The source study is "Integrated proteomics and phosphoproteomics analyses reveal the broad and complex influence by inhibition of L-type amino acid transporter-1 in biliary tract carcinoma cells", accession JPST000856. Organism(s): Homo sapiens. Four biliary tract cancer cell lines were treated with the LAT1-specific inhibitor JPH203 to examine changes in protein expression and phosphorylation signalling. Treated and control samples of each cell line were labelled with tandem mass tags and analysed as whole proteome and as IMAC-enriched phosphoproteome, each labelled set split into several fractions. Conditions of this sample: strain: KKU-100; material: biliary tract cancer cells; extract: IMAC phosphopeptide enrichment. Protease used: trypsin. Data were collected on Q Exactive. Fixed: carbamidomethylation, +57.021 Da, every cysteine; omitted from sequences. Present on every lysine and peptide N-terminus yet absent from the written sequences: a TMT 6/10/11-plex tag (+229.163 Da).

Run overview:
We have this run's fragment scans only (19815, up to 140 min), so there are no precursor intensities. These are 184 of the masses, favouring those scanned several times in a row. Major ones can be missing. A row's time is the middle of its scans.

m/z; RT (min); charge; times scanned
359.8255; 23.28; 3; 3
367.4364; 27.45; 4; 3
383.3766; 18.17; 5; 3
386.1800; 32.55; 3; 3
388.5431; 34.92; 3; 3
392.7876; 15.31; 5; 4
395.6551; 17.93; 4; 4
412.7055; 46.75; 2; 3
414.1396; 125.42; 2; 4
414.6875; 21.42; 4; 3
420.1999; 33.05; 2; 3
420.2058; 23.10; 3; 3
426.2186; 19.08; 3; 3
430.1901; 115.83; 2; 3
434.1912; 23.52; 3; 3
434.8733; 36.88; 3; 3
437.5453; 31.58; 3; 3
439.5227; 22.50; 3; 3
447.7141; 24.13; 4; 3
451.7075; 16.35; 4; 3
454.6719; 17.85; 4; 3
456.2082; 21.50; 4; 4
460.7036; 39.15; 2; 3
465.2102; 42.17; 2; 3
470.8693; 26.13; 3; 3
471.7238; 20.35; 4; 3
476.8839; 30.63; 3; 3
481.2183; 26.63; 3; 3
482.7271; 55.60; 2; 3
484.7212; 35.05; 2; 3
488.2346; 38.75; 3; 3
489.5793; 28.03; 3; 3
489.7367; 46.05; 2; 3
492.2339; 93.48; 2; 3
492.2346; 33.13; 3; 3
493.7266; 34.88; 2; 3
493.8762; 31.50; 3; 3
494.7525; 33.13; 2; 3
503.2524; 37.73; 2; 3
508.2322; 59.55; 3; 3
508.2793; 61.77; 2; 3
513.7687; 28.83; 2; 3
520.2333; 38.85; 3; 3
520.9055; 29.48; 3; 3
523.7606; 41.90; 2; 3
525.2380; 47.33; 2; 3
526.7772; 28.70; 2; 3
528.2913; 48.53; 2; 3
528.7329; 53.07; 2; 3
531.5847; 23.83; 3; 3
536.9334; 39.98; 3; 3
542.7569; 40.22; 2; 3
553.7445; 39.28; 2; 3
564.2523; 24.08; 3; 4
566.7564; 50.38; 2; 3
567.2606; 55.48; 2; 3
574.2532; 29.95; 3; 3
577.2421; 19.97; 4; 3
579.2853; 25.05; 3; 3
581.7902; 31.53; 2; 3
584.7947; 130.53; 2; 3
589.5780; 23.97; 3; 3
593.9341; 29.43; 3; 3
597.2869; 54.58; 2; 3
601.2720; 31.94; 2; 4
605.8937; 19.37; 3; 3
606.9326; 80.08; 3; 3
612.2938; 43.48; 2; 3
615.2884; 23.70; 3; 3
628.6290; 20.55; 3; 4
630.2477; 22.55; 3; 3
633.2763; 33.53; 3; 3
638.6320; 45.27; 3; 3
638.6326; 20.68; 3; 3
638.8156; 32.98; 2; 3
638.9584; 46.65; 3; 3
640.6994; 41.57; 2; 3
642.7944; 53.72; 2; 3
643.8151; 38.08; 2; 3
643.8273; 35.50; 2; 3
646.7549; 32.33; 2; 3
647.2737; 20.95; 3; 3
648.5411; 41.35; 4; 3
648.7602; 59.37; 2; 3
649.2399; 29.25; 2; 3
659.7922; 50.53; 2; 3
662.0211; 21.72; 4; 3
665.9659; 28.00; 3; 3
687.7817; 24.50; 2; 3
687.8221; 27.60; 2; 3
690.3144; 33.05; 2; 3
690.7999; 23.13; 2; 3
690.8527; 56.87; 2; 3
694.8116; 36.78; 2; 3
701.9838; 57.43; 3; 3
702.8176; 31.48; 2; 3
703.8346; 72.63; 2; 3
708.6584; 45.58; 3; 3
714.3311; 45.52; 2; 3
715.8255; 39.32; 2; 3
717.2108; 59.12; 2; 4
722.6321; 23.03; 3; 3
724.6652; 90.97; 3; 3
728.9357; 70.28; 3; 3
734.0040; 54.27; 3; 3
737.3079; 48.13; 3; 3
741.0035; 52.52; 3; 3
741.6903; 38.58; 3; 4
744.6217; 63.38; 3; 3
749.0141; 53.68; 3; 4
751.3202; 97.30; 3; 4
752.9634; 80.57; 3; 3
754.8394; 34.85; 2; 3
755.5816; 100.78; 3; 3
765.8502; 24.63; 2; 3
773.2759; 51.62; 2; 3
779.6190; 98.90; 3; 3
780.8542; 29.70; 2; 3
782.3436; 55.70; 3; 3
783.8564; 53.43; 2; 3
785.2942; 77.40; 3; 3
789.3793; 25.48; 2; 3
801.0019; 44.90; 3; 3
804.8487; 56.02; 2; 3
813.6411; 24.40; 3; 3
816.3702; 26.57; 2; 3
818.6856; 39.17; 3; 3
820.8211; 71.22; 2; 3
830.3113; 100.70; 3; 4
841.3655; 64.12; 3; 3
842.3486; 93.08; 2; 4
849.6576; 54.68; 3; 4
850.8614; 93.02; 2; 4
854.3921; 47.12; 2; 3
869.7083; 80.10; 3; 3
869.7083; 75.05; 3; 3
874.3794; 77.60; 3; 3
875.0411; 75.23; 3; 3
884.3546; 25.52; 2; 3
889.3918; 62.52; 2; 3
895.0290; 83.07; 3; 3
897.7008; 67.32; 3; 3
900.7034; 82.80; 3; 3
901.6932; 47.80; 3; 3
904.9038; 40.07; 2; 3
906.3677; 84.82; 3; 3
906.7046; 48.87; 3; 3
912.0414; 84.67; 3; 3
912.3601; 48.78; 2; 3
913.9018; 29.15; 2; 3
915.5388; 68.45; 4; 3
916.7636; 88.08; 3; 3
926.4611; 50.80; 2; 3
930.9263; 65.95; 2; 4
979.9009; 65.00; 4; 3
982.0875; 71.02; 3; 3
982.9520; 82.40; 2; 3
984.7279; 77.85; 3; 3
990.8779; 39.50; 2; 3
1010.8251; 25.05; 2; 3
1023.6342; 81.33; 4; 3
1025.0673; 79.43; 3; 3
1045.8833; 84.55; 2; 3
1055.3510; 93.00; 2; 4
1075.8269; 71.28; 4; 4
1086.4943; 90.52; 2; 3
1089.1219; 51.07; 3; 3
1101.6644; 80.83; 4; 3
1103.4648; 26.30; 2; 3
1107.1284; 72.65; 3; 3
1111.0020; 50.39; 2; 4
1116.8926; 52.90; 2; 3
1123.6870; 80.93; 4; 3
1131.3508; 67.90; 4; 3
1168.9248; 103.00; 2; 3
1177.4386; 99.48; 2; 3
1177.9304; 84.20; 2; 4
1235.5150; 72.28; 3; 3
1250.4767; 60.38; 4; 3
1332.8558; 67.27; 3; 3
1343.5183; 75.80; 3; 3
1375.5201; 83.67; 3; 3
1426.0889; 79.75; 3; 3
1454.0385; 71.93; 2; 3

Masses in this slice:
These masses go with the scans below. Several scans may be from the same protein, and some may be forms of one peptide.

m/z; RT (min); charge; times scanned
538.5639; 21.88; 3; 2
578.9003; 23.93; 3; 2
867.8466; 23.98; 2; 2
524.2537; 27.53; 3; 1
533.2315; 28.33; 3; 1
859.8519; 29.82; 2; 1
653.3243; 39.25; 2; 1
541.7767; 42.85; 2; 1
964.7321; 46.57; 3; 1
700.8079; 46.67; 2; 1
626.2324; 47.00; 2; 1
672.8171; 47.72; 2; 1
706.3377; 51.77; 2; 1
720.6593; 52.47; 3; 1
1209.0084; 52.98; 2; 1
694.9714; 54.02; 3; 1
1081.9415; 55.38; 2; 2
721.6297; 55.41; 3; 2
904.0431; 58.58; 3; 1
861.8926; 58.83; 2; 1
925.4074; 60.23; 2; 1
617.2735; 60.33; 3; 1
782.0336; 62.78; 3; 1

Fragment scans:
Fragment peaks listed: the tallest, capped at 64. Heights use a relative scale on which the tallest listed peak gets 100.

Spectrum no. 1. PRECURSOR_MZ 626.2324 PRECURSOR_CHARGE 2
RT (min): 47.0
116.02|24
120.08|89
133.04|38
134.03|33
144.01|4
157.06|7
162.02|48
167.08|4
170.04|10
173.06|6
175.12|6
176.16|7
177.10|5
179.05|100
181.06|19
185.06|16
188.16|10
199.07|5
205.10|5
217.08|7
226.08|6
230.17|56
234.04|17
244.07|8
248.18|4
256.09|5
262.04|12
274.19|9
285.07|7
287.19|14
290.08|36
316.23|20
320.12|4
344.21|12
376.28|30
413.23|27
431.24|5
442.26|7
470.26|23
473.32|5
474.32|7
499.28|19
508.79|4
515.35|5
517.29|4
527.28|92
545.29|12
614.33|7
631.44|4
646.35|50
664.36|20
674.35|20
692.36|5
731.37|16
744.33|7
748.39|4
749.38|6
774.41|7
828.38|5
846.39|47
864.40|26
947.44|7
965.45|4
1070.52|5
Sequence: GGS[Phospho]GGFGDEC (99%)
Annotation: {"179.05": "y1", "287.19": "b1", "344.21": "b2", "290.08": "y2-H2O", "413.23": "b3-H3PO4", "470.26": "b4-H3PO4", "527.28": "b5-H3PO4", "674.35": "b6-H3PO4", "731.37": "b7-H3PO4", "846.39": "b8-H3PO4", "173.06": "int(GD)", "177.10": "int(GF-CO)", "205.10": "int(GF)", "320.12": "int(FGD)", "120.08": "imm. F", "133.04": "imm. C(cam)", "230.17": "tag ion"}

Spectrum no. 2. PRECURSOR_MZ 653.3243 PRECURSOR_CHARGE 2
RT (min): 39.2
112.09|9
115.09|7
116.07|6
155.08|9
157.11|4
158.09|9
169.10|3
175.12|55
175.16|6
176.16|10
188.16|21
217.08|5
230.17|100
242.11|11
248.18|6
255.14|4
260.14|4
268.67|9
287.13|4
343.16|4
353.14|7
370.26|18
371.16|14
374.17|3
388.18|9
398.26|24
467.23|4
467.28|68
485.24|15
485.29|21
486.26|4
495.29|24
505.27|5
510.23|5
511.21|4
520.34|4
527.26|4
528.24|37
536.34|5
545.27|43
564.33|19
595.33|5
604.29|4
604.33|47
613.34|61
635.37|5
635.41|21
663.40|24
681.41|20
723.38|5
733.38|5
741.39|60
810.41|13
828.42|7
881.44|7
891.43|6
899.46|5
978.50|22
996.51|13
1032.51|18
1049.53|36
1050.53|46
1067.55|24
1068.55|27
Sequence: PAS[Phospho]PVPGSER (99%)
Annotation: {"175.12": "y1", "545.27": "y5", "741.39": "y7", "398.26": "b2", "157.11": "y1-H2O", "158.09": "y1-NH3", "287.13": "y2-NH3", "374.17": "y3-NH3", "527.26": "y5-H2O", "528.24": "y5-NH3", "723.38": "y7-H2O", "810.41": "y8-H3PO4", "881.44": "y9-H3PO4", "467.28": "b3-H3PO4", "564.33": "b4-H3PO4", "663.40": "b5-H3PO4", "370.26": "a2", "604.33": "p-H3PO4^2", "242.11": "int(PGS)", "371.16": "int(PGSE)", "112.09": "imm. R-NH3", "230.17": "tag ion"}

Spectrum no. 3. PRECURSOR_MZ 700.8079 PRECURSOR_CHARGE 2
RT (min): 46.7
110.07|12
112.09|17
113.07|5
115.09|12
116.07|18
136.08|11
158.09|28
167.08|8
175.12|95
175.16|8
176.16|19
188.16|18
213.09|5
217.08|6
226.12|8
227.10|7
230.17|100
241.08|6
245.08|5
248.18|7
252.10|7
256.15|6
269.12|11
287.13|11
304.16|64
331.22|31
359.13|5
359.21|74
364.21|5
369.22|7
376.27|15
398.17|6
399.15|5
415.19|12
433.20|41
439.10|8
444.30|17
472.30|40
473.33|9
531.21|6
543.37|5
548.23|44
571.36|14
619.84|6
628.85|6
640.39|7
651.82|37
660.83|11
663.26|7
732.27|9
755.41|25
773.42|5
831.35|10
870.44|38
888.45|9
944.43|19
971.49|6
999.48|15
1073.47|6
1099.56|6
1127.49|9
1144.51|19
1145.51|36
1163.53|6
Sequence: ELVS[Phospho]DDEER (99%)
Annotation: {"175.12": "y1", "304.16": "y2", "433.20": "y3", "548.23": "y4", "663.26": "y5", "359.21": "b1", "472.30": "b2", "571.36": "b3", "158.09": "y1-NH3", "287.13": "y2-NH3", "415.19": "y3-H2O", "531.21": "y4-NH3", "732.27": "y6-H3PO4", "831.35": "y7-H3PO4", "944.43": "y8-H3PO4", "640.39": "b4-H3PO4", "755.41": "b5-H3PO4", "870.44": "b6-H3PO4", "999.48": "b7-H3PO4", "331.22": "a1", "444.30": "a2", "543.37": "a3", "651.82": "p-H3PO4^2", "217.08": "int(DE-CO)", "245.08": "int(DE)", "112.09": "imm. R-NH3", "230.17": "tag ion"}

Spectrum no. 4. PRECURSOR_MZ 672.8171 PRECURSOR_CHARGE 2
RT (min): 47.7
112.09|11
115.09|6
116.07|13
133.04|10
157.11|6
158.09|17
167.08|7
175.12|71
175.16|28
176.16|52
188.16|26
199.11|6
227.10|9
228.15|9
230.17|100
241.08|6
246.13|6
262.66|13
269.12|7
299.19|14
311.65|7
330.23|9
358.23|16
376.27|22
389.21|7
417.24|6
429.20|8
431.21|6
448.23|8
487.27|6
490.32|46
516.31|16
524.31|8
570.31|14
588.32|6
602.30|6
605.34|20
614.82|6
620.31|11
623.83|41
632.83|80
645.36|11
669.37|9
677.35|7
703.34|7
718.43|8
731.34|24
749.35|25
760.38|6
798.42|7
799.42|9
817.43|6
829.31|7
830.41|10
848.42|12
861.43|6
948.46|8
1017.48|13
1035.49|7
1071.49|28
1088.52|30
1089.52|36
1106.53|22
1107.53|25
Sequence: S[Phospho]SSEEVLER (98%)
Annotation: {"175.12": "y1", "417.24": "y3", "516.31": "y4", "645.36": "y5", "861.43": "y7", "948.46": "y8", "829.31": "b5", "157.11": "y1-H2O", "158.09": "y1-NH3", "602.30": "b4-H3PO4", "731.34": "b5-H3PO4", "830.41": "b6-H3PO4", "623.83": "p-H3PO4^2", "112.09": "imm. R-NH3", "230.17": "tag ion"}

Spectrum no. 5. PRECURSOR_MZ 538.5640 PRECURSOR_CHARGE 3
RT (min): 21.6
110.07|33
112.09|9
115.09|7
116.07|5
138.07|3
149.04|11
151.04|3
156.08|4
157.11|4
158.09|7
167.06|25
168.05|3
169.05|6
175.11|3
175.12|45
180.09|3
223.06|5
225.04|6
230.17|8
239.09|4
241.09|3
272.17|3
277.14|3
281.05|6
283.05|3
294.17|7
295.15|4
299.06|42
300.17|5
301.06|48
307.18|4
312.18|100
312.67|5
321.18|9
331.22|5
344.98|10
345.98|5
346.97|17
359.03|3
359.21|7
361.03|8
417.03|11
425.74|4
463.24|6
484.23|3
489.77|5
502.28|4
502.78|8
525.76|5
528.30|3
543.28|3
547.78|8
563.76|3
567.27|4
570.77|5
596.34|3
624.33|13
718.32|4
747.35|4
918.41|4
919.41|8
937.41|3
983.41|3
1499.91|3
Sequence: EGS[Phospho]RPM[Oxidation]M[Oxidation]GDHR (99%)
Annotation: {"175.12": "y1", "312.18": "y2", "484.23": "y4", "359.21": "b1", "157.11": "y1-H2O", "158.09": "y1-NH3", "294.17": "y2-H2O", "295.15": "y2-NH3", "567.27": "y5-CH4SO", "321.18": "b4-H3PO4^2", "331.22": "a1", "110.07": "imm. H", "112.09": "imm. R-NH3", "230.17": "tag ion"}

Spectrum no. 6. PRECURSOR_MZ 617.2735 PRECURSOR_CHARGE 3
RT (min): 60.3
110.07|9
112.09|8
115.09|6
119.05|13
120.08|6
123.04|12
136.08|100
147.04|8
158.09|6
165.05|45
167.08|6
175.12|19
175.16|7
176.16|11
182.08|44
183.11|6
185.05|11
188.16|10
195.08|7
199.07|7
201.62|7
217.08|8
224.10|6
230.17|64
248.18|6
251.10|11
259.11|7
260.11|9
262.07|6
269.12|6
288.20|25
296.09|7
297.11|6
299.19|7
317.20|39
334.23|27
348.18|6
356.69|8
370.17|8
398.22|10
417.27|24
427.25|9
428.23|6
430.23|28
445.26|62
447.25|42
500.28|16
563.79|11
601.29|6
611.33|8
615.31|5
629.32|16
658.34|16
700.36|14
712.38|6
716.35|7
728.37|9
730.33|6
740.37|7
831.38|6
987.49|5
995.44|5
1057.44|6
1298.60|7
Sequence: SQPS[Phospho]ETERLTDDY (80%); SQPSET[Phospho]ERLTDDY (15%)
The doubt is over which residue is modified.
Annotation (top candidate): {"182.08": "y1", "297.11": "y2", "317.20": "b1", "445.26": "b2", "995.44": "y8-NH3", "427.25": "b2-H2O", "428.23": "b2-NH3", "611.33": "b4-H3PO4", "740.37": "b5-H3PO4", "563.79": "b8-H3PO4^2", "728.37": "b11-H3PO4^2", "417.27": "a2", "500.28": "int(TERL)", "112.09": "imm. R-NH3", "136.08": "imm. Y", "230.17": "tag ion"}

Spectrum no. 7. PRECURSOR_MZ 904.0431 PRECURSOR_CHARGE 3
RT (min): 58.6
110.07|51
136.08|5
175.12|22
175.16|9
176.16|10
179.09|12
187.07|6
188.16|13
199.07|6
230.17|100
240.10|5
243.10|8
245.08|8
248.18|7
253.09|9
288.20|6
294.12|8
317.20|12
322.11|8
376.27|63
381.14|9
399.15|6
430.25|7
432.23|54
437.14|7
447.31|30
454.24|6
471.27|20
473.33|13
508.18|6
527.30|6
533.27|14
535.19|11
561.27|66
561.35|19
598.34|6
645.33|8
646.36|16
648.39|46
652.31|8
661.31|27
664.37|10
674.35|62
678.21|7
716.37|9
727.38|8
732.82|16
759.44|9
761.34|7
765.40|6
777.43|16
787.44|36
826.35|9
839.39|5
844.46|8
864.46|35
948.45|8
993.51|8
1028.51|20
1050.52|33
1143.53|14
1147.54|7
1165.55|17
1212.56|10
Sequence: SDELLGS[Phospho]DDS[Phospho]HDGESESNAK (99%)
Annotation: {"376.27": "y1", "447.31": "y2", "561.35": "y3", "648.39": "y4", "777.43": "y5", "864.46": "y6", "993.51": "y7", "1050.52": "y8", "1165.55": "y9", "317.20": "b1", "432.23": "b2", "561.27": "b3", "674.35": "b4", "787.44": "b5", "844.46": "b6", "1147.54": "y9-H2O", "1028.51": "b8-H3PO4", "1143.53": "b9-H3PO4", "533.27": "a3", "646.36": "a4", "759.44": "a5", "187.07": "int(GE)", "245.08": "int(DE)", "253.09": "int(HD)", "110.07": "imm. H", "230.17": "tag ion"}

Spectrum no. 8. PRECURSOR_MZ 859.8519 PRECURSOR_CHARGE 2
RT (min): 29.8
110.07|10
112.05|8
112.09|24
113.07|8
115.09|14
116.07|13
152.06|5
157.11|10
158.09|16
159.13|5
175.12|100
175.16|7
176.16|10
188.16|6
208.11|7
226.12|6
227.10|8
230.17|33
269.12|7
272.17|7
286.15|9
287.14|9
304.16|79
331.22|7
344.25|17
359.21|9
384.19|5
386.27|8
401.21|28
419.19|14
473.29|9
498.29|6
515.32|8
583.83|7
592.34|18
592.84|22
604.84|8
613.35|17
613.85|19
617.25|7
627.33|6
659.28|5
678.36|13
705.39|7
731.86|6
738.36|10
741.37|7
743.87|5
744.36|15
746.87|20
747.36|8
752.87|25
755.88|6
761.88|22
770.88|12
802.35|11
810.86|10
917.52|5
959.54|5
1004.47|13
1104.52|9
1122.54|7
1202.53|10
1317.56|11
Sequence: ERENMDT[Phospho]DDER (99%)
Annotation: {"175.12": "y1", "304.16": "y2", "419.19": "y3", "359.21": "b1", "515.32": "b2", "1004.47": "b6", "157.11": "y1-H2O", "158.09": "y1-NH3", "286.15": "y2-H2O", "287.14": "y2-NH3", "617.25": "y5-H3PO4", "498.29": "b2-NH3", "627.33": "b3-NH3", "741.37": "b4-NH3", "1202.53": "b8-H3PO4", "1317.56": "b9-H3PO4", "659.28": "b9-H3PO4^2", "331.22": "a1", "810.86": "p-H3PO4^2", "112.09": "imm. R-NH3", "230.17": "tag ion"}

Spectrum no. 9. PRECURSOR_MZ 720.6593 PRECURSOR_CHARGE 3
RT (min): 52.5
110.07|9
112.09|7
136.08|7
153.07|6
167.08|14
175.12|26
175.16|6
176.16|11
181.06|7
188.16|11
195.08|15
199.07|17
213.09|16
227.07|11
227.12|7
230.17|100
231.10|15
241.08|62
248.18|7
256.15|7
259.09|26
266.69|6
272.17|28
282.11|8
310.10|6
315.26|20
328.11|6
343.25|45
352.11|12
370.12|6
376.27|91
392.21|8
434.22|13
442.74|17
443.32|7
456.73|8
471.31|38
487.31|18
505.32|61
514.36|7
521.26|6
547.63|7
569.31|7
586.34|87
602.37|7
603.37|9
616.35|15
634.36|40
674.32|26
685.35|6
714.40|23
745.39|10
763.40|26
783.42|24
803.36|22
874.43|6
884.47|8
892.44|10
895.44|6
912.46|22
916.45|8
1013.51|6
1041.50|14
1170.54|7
Sequence: IQDQS[Phospho]EEEEEEEK (99%)
Annotation: {"376.27": "y1", "505.32": "y2", "634.36": "y3", "763.40": "y4", "892.44": "y5", "343.25": "b1", "471.31": "b2", "586.34": "b3", "714.40": "b4", "487.31": "y2-H2O", "616.35": "y3-H2O", "745.39": "y4-H2O", "874.43": "y5-H2O", "569.31": "b3-NH3", "783.42": "b5-H3PO4", "912.46": "b6-H3PO4", "1041.50": "b7-H3PO4", "1170.54": "b8-H3PO4", "315.26": "a1", "443.32": "a2", "231.10": "int(EE-CO)", "241.08": "int(EE-H2O)", "259.09": "int(EE)", "230.17": "tag ion"}

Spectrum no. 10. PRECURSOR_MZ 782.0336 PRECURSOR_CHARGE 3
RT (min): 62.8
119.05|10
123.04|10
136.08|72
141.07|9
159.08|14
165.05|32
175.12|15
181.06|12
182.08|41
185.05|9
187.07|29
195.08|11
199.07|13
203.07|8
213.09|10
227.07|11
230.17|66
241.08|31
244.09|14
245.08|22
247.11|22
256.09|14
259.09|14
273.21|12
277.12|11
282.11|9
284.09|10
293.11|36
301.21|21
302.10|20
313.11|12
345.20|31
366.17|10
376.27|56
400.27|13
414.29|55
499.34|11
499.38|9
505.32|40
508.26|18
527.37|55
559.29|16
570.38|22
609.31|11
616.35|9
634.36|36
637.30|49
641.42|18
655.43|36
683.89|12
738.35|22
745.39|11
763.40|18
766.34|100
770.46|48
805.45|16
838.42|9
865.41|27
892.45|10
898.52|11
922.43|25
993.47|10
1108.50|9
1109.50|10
Compared with scan 9, the neutral mass is about 184.12 Da heavier. The peaks in common include scan 9's y1, y2, y3, y4 and y5. Shifted by that mass: scan 9's b1 to 527.37 (b3 here), b2 to 655.43 (b4 here), b3 to 770.46 (b5 here), b4 to 898.52 (b6 here).
Sequence: ALIQDQS[Phospho]EEEEEEEK (99%)
Annotation: {"376.27": "y1", "505.32": "y2", "634.36": "y3", "763.40": "y4", "892.45": "y5", "301.21": "b1", "414.29": "b2", "527.37": "b3", "655.43": "b4", "770.46": "b5", "898.52": "b6", "616.35": "y3-H2O", "745.39": "y4-H2O", "273.21": "a1", "499.38": "a3", "230.17": "tag ion"}

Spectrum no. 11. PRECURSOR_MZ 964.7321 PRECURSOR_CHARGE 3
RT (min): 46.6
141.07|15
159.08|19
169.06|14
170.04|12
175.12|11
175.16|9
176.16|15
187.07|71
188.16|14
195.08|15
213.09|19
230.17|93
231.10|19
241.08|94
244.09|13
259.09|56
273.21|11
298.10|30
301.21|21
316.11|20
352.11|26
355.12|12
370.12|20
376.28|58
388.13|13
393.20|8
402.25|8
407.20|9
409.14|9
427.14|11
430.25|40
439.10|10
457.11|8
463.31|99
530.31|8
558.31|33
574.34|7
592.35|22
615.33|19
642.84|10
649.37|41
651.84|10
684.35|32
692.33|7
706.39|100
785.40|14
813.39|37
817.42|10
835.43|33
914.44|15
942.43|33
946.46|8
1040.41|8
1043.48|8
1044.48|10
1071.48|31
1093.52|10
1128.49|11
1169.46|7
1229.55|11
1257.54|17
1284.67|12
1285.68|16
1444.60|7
Sequence: AEQGS[Phospho]EEEGEGEEEEEEGGESK (99%)
Annotation: {"376.28": "y1", "463.31": "y2", "592.35": "y3", "649.37": "y4", "706.39": "y5", "835.43": "y6", "1093.52": "y8", "301.21": "b1", "430.25": "b2", "558.31": "b3", "615.33": "b4", "1040.41": "b7", "1169.46": "b8", "574.34": "y3-H2O", "817.42": "y6-H2O", "946.46": "y7-H2O", "684.35": "b5-H3PO4", "813.39": "b6-H3PO4", "942.43": "b7-H3PO4", "1071.48": "b8-H3PO4", "1128.49": "b9-H3PO4", "1257.54": "b10-H3PO4", "273.21": "a1", "402.25": "a2", "530.31": "a3", "159.08": "int(EG-CO)", "169.06": "int(EG-H2O)", "187.07": "int(EG)", "231.10": "int(EE-CO)", "241.08": "int(EE-H2O)", "244.09": "int(GEG)", "259.09": "int(EE)", "298.10": "int(EEG-H2O)", "316.11": "int(EEG)", "370.12": "int(EEE-H2O)", "388.13": "int(EEE)", "230.17": "tag ion"}

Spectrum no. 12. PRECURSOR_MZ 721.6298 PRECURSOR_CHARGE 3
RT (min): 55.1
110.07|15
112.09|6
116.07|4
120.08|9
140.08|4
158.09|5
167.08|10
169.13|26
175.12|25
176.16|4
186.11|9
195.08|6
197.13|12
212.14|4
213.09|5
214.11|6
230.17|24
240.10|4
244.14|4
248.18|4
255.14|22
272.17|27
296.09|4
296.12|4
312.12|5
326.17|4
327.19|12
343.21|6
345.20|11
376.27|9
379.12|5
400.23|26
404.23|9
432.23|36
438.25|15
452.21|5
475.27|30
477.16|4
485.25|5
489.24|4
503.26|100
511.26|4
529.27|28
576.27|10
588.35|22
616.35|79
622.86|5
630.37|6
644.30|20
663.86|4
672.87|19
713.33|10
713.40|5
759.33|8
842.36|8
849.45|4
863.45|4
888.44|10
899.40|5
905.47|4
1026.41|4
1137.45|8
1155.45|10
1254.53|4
Sequence: DSAIPVES[Phospho]DT[Phospho]DDEGAPR (99%)
Annotation: {"175.12": "y1", "272.17": "y2", "343.21": "y3", "400.23": "y4", "529.27": "y5", "644.30": "y6", "759.33": "y7", "345.20": "b1", "432.23": "b2", "503.26": "b3", "616.35": "b4", "713.40": "b5", "158.09": "y1-NH3", "255.14": "y2-NH3", "511.26": "y5-H2O", "842.36": "y8-H3PO4", "485.25": "b3-H2O", "404.23": "a2", "475.27": "a3", "588.35": "a4", "169.13": "int(PV-CO)", "197.13": "int(PV)", "326.17": "int(PVE)", "112.09": "imm. R-NH3", "230.17": "tag ion"}

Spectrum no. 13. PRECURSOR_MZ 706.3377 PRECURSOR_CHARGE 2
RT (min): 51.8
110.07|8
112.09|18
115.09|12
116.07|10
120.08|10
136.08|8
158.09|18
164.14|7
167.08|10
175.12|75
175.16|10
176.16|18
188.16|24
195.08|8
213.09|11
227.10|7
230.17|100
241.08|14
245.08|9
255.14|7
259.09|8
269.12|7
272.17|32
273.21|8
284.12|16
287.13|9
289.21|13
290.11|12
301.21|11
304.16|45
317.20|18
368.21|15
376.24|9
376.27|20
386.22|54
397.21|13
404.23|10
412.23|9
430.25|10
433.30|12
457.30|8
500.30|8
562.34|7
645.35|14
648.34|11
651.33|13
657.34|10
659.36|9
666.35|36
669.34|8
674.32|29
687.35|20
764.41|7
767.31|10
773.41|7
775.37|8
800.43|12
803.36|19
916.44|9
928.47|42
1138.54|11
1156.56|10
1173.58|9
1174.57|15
Sequence: SS[Phospho]PGEIVEER (99%)
Annotation: {"175.12": "y1", "304.16": "y2", "645.35": "y5", "928.47": "y8", "317.20": "b1", "767.31": "b5", "158.09": "y1-NH3", "287.13": "y2-NH3", "386.22": "b2-H3PO4", "669.34": "b5-H3PO4", "289.21": "a1", "657.34": "p-H3PO4^2", "284.12": "int(PGE)", "397.21": "int(PGEI)", "112.09": "imm. R-NH3", "230.17": "tag ion"}

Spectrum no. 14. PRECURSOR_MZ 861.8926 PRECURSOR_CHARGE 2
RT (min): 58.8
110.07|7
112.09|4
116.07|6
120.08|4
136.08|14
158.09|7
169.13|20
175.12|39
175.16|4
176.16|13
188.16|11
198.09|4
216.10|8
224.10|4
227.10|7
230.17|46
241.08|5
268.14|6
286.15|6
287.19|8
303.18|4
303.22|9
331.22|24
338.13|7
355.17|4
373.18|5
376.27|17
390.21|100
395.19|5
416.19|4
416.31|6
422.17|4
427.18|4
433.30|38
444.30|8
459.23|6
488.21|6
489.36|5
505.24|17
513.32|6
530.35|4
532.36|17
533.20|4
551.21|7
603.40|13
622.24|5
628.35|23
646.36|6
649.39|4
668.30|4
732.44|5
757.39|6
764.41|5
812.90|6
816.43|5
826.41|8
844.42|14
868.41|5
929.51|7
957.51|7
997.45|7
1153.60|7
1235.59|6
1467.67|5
Sequence: TLSDES[Phospho]IYN[Deamidated]SQR (90%)
Annotation: {"175.12": "y1", "303.18": "y2", "390.21": "y3", "505.24": "y4", "668.30": "y5", "331.22": "b1", "444.30": "b2", "646.36": "b4", "158.09": "y1-NH3", "286.15": "y2-NH3", "373.18": "y3-NH3", "488.21": "y4-NH3", "513.32": "b3-H2O", "628.35": "b4-H2O", "757.39": "b5-H2O", "844.42": "b6-H3PO4", "957.51": "b7-H3PO4", "1235.59": "b9-H3PO4", "303.22": "a1", "416.31": "a2", "812.90": "p-H3PO4^2", "198.09": "int(SQ-H2O)", "216.10": "int(SQ)", "112.09": "imm. R-NH3", "136.08": "imm. Y", "230.17": "tag ion"}

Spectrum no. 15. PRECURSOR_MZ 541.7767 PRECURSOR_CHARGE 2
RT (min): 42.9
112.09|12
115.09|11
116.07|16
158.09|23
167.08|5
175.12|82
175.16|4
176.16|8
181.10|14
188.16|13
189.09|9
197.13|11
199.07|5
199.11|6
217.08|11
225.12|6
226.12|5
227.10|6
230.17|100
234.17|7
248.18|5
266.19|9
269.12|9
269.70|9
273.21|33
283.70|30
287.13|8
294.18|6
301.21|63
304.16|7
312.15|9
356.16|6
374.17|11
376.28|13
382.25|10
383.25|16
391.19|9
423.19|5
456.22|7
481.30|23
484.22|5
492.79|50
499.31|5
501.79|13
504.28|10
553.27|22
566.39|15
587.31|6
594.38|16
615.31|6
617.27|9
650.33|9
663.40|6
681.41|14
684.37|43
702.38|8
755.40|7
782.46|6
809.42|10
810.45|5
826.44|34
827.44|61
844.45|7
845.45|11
Sequence: APT[Phospho]ISER (99%)
Annotation: {"175.12": "y1", "304.16": "y2", "391.19": "y3", "504.28": "y4", "301.21": "b1", "158.09": "y1-NH3", "287.13": "y2-NH3", "374.17": "y3-NH3", "587.31": "y5-H3PO4", "684.37": "y6-H3PO4", "481.30": "b3-H3PO4", "594.38": "b4-H3PO4", "681.41": "b5-H3PO4", "810.45": "b6-H3PO4", "273.21": "a1", "492.79": "p-H3PO4^2", "112.09": "imm. R-NH3", "230.17": "tag ion"}

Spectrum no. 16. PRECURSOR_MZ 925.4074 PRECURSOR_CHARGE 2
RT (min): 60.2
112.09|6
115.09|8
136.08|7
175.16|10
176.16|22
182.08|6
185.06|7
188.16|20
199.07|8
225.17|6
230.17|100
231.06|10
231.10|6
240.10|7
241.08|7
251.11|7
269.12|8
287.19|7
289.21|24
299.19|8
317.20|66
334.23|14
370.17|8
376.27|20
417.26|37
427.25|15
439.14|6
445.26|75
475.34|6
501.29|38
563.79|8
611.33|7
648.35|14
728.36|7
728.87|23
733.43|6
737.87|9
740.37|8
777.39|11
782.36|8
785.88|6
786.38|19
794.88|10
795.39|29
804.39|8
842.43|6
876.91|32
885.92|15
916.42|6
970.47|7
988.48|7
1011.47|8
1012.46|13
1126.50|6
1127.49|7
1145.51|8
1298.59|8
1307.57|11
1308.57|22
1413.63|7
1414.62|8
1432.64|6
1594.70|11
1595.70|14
Sequence: SQPS[Phospho]ETERLTDDY (98%)
Annotation: {"182.08": "y1", "782.36": "y6", "317.20": "b1", "445.26": "b2", "1307.57": "y11-H3PO4", "427.25": "b2-H2O", "611.33": "b4-H3PO4", "740.37": "b5-H3PO4", "970.47": "b7-H3PO4", "563.79": "b8-H3PO4^2", "728.36": "b11-H3PO4^2", "785.88": "b12-H3PO4^2", "289.21": "a1", "417.26": "a2", "112.09": "imm. R-NH3", "136.08": "imm. Y", "230.17": "tag ion"}

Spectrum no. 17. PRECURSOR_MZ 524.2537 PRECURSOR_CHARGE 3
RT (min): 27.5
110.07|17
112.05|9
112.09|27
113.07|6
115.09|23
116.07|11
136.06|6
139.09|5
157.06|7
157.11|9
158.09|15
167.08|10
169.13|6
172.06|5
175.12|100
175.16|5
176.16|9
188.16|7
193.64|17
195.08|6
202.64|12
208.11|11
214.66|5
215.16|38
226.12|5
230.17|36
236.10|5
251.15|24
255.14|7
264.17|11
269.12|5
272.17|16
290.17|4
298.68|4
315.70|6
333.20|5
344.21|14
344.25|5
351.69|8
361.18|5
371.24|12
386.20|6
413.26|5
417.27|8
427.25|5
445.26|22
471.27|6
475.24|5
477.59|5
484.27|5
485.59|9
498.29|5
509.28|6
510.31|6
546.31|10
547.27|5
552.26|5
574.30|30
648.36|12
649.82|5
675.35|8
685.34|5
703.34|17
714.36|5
Sequence: SPGPPSPPS[Phospho]EGPR (25%); SPGPPS[Phospho]PPSEGPR (20%); anything else (55%)
The doubt is over which residue is modified.
Annotation (top candidate): {"175.12": "y1", "272.17": "y2", "471.27": "b3", "157.11": "y1-H2O", "158.09": "y1-NH3", "255.14": "y2-NH3", "361.18": "y7-H3PO4^2", "112.09": "imm. R-NH3", "230.17": "tag ion"}

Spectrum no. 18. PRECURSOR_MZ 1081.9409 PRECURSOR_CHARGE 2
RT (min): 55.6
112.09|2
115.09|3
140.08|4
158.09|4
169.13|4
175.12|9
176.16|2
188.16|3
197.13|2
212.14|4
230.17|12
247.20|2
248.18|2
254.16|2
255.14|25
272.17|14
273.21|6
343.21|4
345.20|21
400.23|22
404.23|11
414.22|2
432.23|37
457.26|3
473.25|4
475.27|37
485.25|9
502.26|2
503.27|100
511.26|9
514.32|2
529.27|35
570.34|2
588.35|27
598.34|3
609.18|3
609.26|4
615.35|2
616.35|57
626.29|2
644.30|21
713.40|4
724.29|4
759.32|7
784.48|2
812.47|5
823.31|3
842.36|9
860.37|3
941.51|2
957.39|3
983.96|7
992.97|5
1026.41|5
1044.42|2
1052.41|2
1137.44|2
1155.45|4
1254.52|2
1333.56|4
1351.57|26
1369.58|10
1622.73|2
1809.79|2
Same neutral mass as scan 12, in a different charge state. The peaks in common include scan 12's b5, y1, y2, y3, y4, y5, y6 and y7.
Sequence: DSAIPVES[Phospho]DT[Phospho]DDEGAPR (99%)
Annotation: {"175.12": "y1", "272.17": "y2", "343.21": "y3", "400.23": "y4", "529.27": "y5", "644.30": "y6", "759.32": "y7", "345.20": "b1", "432.23": "b2", "503.27": "b3", "616.35": "b4", "713.40": "b5", "812.47": "b6", "941.51": "b7", "158.09": "y1-NH3", "254.16": "y2-H2O", "255.14": "y2-NH3", "511.26": "y5-H2O", "626.29": "y6-H2O", "842.36": "y8-H3PO4", "957.39": "y9-H3PO4", "414.22": "b2-H2O", "485.25": "b3-H2O", "598.34": "b4-H2O", "404.23": "a2", "475.27": "a3", "588.35": "a4", "784.48": "a6", "169.13": "int(PV-CO)", "197.13": "int(PV)", "112.09": "imm. R-NH3", "230.17": "tag ion"}

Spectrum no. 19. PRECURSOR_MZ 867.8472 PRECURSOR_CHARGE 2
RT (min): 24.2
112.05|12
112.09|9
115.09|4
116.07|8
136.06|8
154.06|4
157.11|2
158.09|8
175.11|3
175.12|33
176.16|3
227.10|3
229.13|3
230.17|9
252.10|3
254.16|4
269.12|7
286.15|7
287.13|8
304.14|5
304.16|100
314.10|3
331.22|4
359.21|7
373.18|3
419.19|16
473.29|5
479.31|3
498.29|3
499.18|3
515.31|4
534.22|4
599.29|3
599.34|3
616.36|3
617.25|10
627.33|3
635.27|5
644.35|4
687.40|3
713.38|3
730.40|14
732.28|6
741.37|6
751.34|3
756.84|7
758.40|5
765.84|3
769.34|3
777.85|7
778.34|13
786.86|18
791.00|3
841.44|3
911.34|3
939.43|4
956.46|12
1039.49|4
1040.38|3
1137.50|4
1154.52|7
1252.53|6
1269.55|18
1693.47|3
Against scan 8, the neutral mass is about 15.99 Da heavier. Recurring here: scan 8's b1, b2, y1, y2 and y3.
Sequence: ERENM[Oxidation]DT[Phospho]DDER (99%)
Annotation: {"175.12": "y1", "304.16": "y2", "419.19": "y3", "534.22": "y4", "359.21": "b1", "515.31": "b2", "644.35": "b3", "758.40": "b4", "157.11": "y1-H2O", "158.09": "y1-NH3", "286.15": "y2-H2O", "287.13": "y2-NH3", "617.25": "y5-H3PO4", "732.28": "y6-H3PO4", "498.29": "b2-NH3", "627.33": "b3-NH3", "741.37": "b4-NH3", "841.44": "b5-CH4SO", "956.46": "b6-CH4SO", "331.22": "a1", "616.36": "a3", "730.40": "a4", "112.09": "imm. R-NH3", "230.17": "tag ion"}

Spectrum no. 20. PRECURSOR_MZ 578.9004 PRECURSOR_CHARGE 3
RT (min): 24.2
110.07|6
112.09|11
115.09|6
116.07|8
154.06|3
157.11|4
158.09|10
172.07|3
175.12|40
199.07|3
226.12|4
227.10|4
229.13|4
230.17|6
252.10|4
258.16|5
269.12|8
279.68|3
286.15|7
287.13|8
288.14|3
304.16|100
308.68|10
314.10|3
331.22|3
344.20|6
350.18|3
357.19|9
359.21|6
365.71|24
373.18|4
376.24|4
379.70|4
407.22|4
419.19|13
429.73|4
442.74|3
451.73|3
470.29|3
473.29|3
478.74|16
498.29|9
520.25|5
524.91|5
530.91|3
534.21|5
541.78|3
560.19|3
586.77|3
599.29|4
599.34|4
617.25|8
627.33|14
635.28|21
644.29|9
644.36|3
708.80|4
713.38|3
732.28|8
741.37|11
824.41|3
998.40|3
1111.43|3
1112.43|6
The same neutral mass as scan 19, in a different charge state and at about the same time. Shared peaks include scan 19's b1, b3, y1, y2, y3 and y4.
Sequence: ERENM[Oxidation]DT[Phospho]DDER (99%)
Annotation: {"175.12": "y1", "304.16": "y2", "419.19": "y3", "534.21": "y4", "359.21": "b1", "258.16": "b2^2", "644.36": "b3", "379.70": "b4^2", "157.11": "y1-H2O", "158.09": "y1-NH3", "286.15": "y2-H2O", "287.13": "y2-NH3", "617.25": "y5-H3PO4", "732.28": "y6-H3PO4", "498.29": "b2-NH3", "627.33": "b3-NH3", "741.37": "b4-NH3", "331.22": "a1", "112.09": "imm. R-NH3", "230.17": "tag ion"}

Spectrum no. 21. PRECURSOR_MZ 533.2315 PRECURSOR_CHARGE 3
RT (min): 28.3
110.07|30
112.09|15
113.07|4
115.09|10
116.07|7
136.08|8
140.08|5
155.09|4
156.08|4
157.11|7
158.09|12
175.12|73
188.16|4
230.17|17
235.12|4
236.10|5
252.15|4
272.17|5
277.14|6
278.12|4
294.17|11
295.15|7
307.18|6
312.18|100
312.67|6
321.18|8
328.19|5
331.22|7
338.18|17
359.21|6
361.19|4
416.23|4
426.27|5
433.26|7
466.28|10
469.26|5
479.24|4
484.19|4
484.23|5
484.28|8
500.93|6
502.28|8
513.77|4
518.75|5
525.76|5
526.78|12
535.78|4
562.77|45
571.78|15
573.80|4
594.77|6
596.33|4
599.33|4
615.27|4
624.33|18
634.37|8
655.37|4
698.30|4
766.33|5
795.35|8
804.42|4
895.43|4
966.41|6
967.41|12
Relative to scan 5, this peptide measures about 16.00 Da lighter. The peaks in common include scan 5's b1, y1, y2 and y4.
Sequence: EGS[Phospho]RPM[Oxidation]MGDHR (98%)
Annotation: {"175.12": "y1", "312.18": "y2", "484.23": "y4", "615.27": "y5", "359.21": "b1", "416.23": "b2", "157.11": "y1-H2O", "158.09": "y1-NH3", "294.17": "y2-H2O", "295.15": "y2-NH3", "698.30": "y6-CH4SO", "795.35": "y7-CH4SO", "321.18": "b4-H3PO4^2", "594.77": "b9-H3PO4^2", "331.22": "a1", "110.07": "imm. H", "112.09": "imm. R-NH3", "230.17": "tag ion"}

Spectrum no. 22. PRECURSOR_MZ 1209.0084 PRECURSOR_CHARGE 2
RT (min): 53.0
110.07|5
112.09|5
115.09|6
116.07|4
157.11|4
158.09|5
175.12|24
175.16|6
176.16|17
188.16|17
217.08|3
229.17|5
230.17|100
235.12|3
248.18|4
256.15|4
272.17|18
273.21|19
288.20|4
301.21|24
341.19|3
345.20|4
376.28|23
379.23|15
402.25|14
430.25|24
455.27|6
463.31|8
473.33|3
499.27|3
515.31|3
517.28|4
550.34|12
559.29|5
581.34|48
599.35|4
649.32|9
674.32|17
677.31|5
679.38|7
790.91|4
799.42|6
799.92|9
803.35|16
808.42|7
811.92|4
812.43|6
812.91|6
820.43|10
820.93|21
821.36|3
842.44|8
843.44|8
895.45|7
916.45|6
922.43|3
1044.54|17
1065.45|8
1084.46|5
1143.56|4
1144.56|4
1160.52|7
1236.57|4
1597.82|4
Sequence: AESCGS[Phospho]FDETESEESSK (55%); AESCGSFDET[Phospho]ESEESSK (45%)
The doubt is over which residue is modified.
Annotation (top candidate): {"376.28": "y1", "463.31": "y2", "550.34": "y3", "679.38": "y4", "808.42": "y5", "895.45": "y6", "301.21": "b1", "430.25": "b2", "517.28": "b3", "677.31": "b4", "1236.57": "y9-H2O", "499.27": "b3-H2O", "803.35": "b6-H3PO4", "1065.45": "b8-H3PO4", "273.21": "a1", "402.25": "a2", "649.32": "a4", "230.17": "tag ion"}

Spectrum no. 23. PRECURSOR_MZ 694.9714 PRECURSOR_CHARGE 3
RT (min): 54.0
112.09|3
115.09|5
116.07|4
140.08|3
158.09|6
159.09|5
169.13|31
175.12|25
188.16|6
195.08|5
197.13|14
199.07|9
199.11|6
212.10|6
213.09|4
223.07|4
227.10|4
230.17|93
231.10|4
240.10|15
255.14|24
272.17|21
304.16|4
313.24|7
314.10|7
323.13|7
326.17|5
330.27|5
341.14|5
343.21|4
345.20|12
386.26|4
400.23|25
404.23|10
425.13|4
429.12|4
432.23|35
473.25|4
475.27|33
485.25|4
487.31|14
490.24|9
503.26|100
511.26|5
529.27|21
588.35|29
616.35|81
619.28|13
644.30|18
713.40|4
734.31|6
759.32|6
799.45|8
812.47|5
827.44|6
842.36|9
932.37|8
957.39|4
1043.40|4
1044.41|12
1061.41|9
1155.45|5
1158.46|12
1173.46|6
Compared with scan 18, the neutral mass is about 79.97 Da lighter. The peaks in common include that scan's b6, y1, y2, y3, y4, y5, y6 and y7.
Sequence: DSAIPVESDT[Phospho]DDEGAPR (90%); DSAIPVES[Phospho]DTDDEGAPR (10%)
The doubt is over which residue is modified.
Annotation (top candidate): {"175.12": "y1", "272.17": "y2", "343.21": "y3", "400.23": "y4", "529.27": "y5", "644.30": "y6", "759.32": "y7", "345.20": "b1", "432.23": "b2", "503.26": "b3", "616.35": "b4", "713.40": "b5", "812.47": "b6", "158.09": "y1-NH3", "255.14": "y2-NH3", "511.26": "y5-H2O", "842.36": "y8-H3PO4", "957.39": "y9-H3PO4", "1044.41": "y10-H3PO4", "1173.46": "y11-H3PO4", "485.25": "b3-H2O", "404.23": "a2", "475.27": "a3", "588.35": "a4", "169.13": "int(PV-CO)", "197.13": "int(PV)", "326.17": "int(PVE)", "112.09": "imm. R-NH3", "230.17": "tag ion"}

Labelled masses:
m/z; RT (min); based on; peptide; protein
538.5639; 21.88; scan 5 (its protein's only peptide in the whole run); EGS[Phospho]RPM[Oxidation]M[Oxidation]GDHR; SAFB2 (rests on one peptide)
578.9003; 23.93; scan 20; ERENM[Oxidation]DT[Phospho]DDER; NMD3
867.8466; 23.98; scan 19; ERENM[Oxidation]DT[Phospho]DDER; NMD3
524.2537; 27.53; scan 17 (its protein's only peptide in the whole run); SPGPPSPPS[Phospho]EGPR (only a guess); ESPNL, if the peptide is right (rests on one peptide)
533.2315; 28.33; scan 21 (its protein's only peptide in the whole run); EGS[Phospho]RPM[Oxidation]MGDHR; SAFB2 (rests on one peptide)
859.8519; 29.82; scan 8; ERENMDT[Phospho]DDER; NMD3
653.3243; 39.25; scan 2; PAS[Phospho]PVPGSER; GAS2L1
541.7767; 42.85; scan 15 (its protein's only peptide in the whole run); APT[Phospho]ISER; OXSR1 (rests on one peptide)
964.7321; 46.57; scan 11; AEQGS[Phospho]EEEGEGEEEEEEGGESK; ABCF1
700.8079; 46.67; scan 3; ELVS[Phospho]DDEER; BRCA1
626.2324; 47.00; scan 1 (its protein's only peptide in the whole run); GGS[Phospho]GGFGDEC; BCAM (rests on one peptide)
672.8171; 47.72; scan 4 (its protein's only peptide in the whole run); S[Phospho]SSEEVLER; SLC9A7 (rests on one peptide)
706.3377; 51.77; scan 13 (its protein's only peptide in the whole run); SS[Phospho]PGEIVEER; N4BP2 (rests on one peptide)
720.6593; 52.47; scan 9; IQDQS[Phospho]EEEEEEEK; ABCF1
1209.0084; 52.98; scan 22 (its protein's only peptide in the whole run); AESCGS[Phospho]FDETESEESSK (site uncertain); SNX24 (rests on one peptide)
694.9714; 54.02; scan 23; DSAIPVESDT[Phospho]DDEGAPR (site uncertain); NMD3
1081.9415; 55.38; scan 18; DSAIPVES[Phospho]DT[Phospho]DDEGAPR; NMD3
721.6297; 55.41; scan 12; DSAIPVES[Phospho]DT[Phospho]DDEGAPR; NMD3
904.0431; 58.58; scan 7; SDELLGS[Phospho]DDS[Phospho]HDGESESNAK; BRCA1
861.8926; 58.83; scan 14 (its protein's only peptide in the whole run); TLSDES[Phospho]IYN[Deamidated]SQR; SIPA1L1 (rests on one peptide)
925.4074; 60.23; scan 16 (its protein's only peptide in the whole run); SQPS[Phospho]ETERLTDDY; ITGA3 (rests on one peptide)
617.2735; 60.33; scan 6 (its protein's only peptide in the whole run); SQPS[Phospho]ETERLTDDY (site uncertain); ITGA3 (rests on one peptide)
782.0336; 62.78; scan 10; ALIQDQS[Phospho]EEEEEEEK; ABCF1

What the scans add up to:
- Scans 3 and 7: 2 peptides of Breast cancer type 1 susceptibility protein (BRCA1, P38398). These scans cover residues 389-408 and 1339-1347 of its 1863 residues.
- Scans 8, 12, 18, 19, 20 and 23: 2 peptides of 60S ribosomal export protein NMD3 (NMD3, Q96D46). These scans cover residues 427-437 and 461-477 of its 503 residues.
- Scans 9, 10 and 11: 3 peptides of ATP-binding cassette sub-family F member 1 (ABCF1, Q8NE71). These scans cover residues 134-148 and 224-245 of its 845 residues.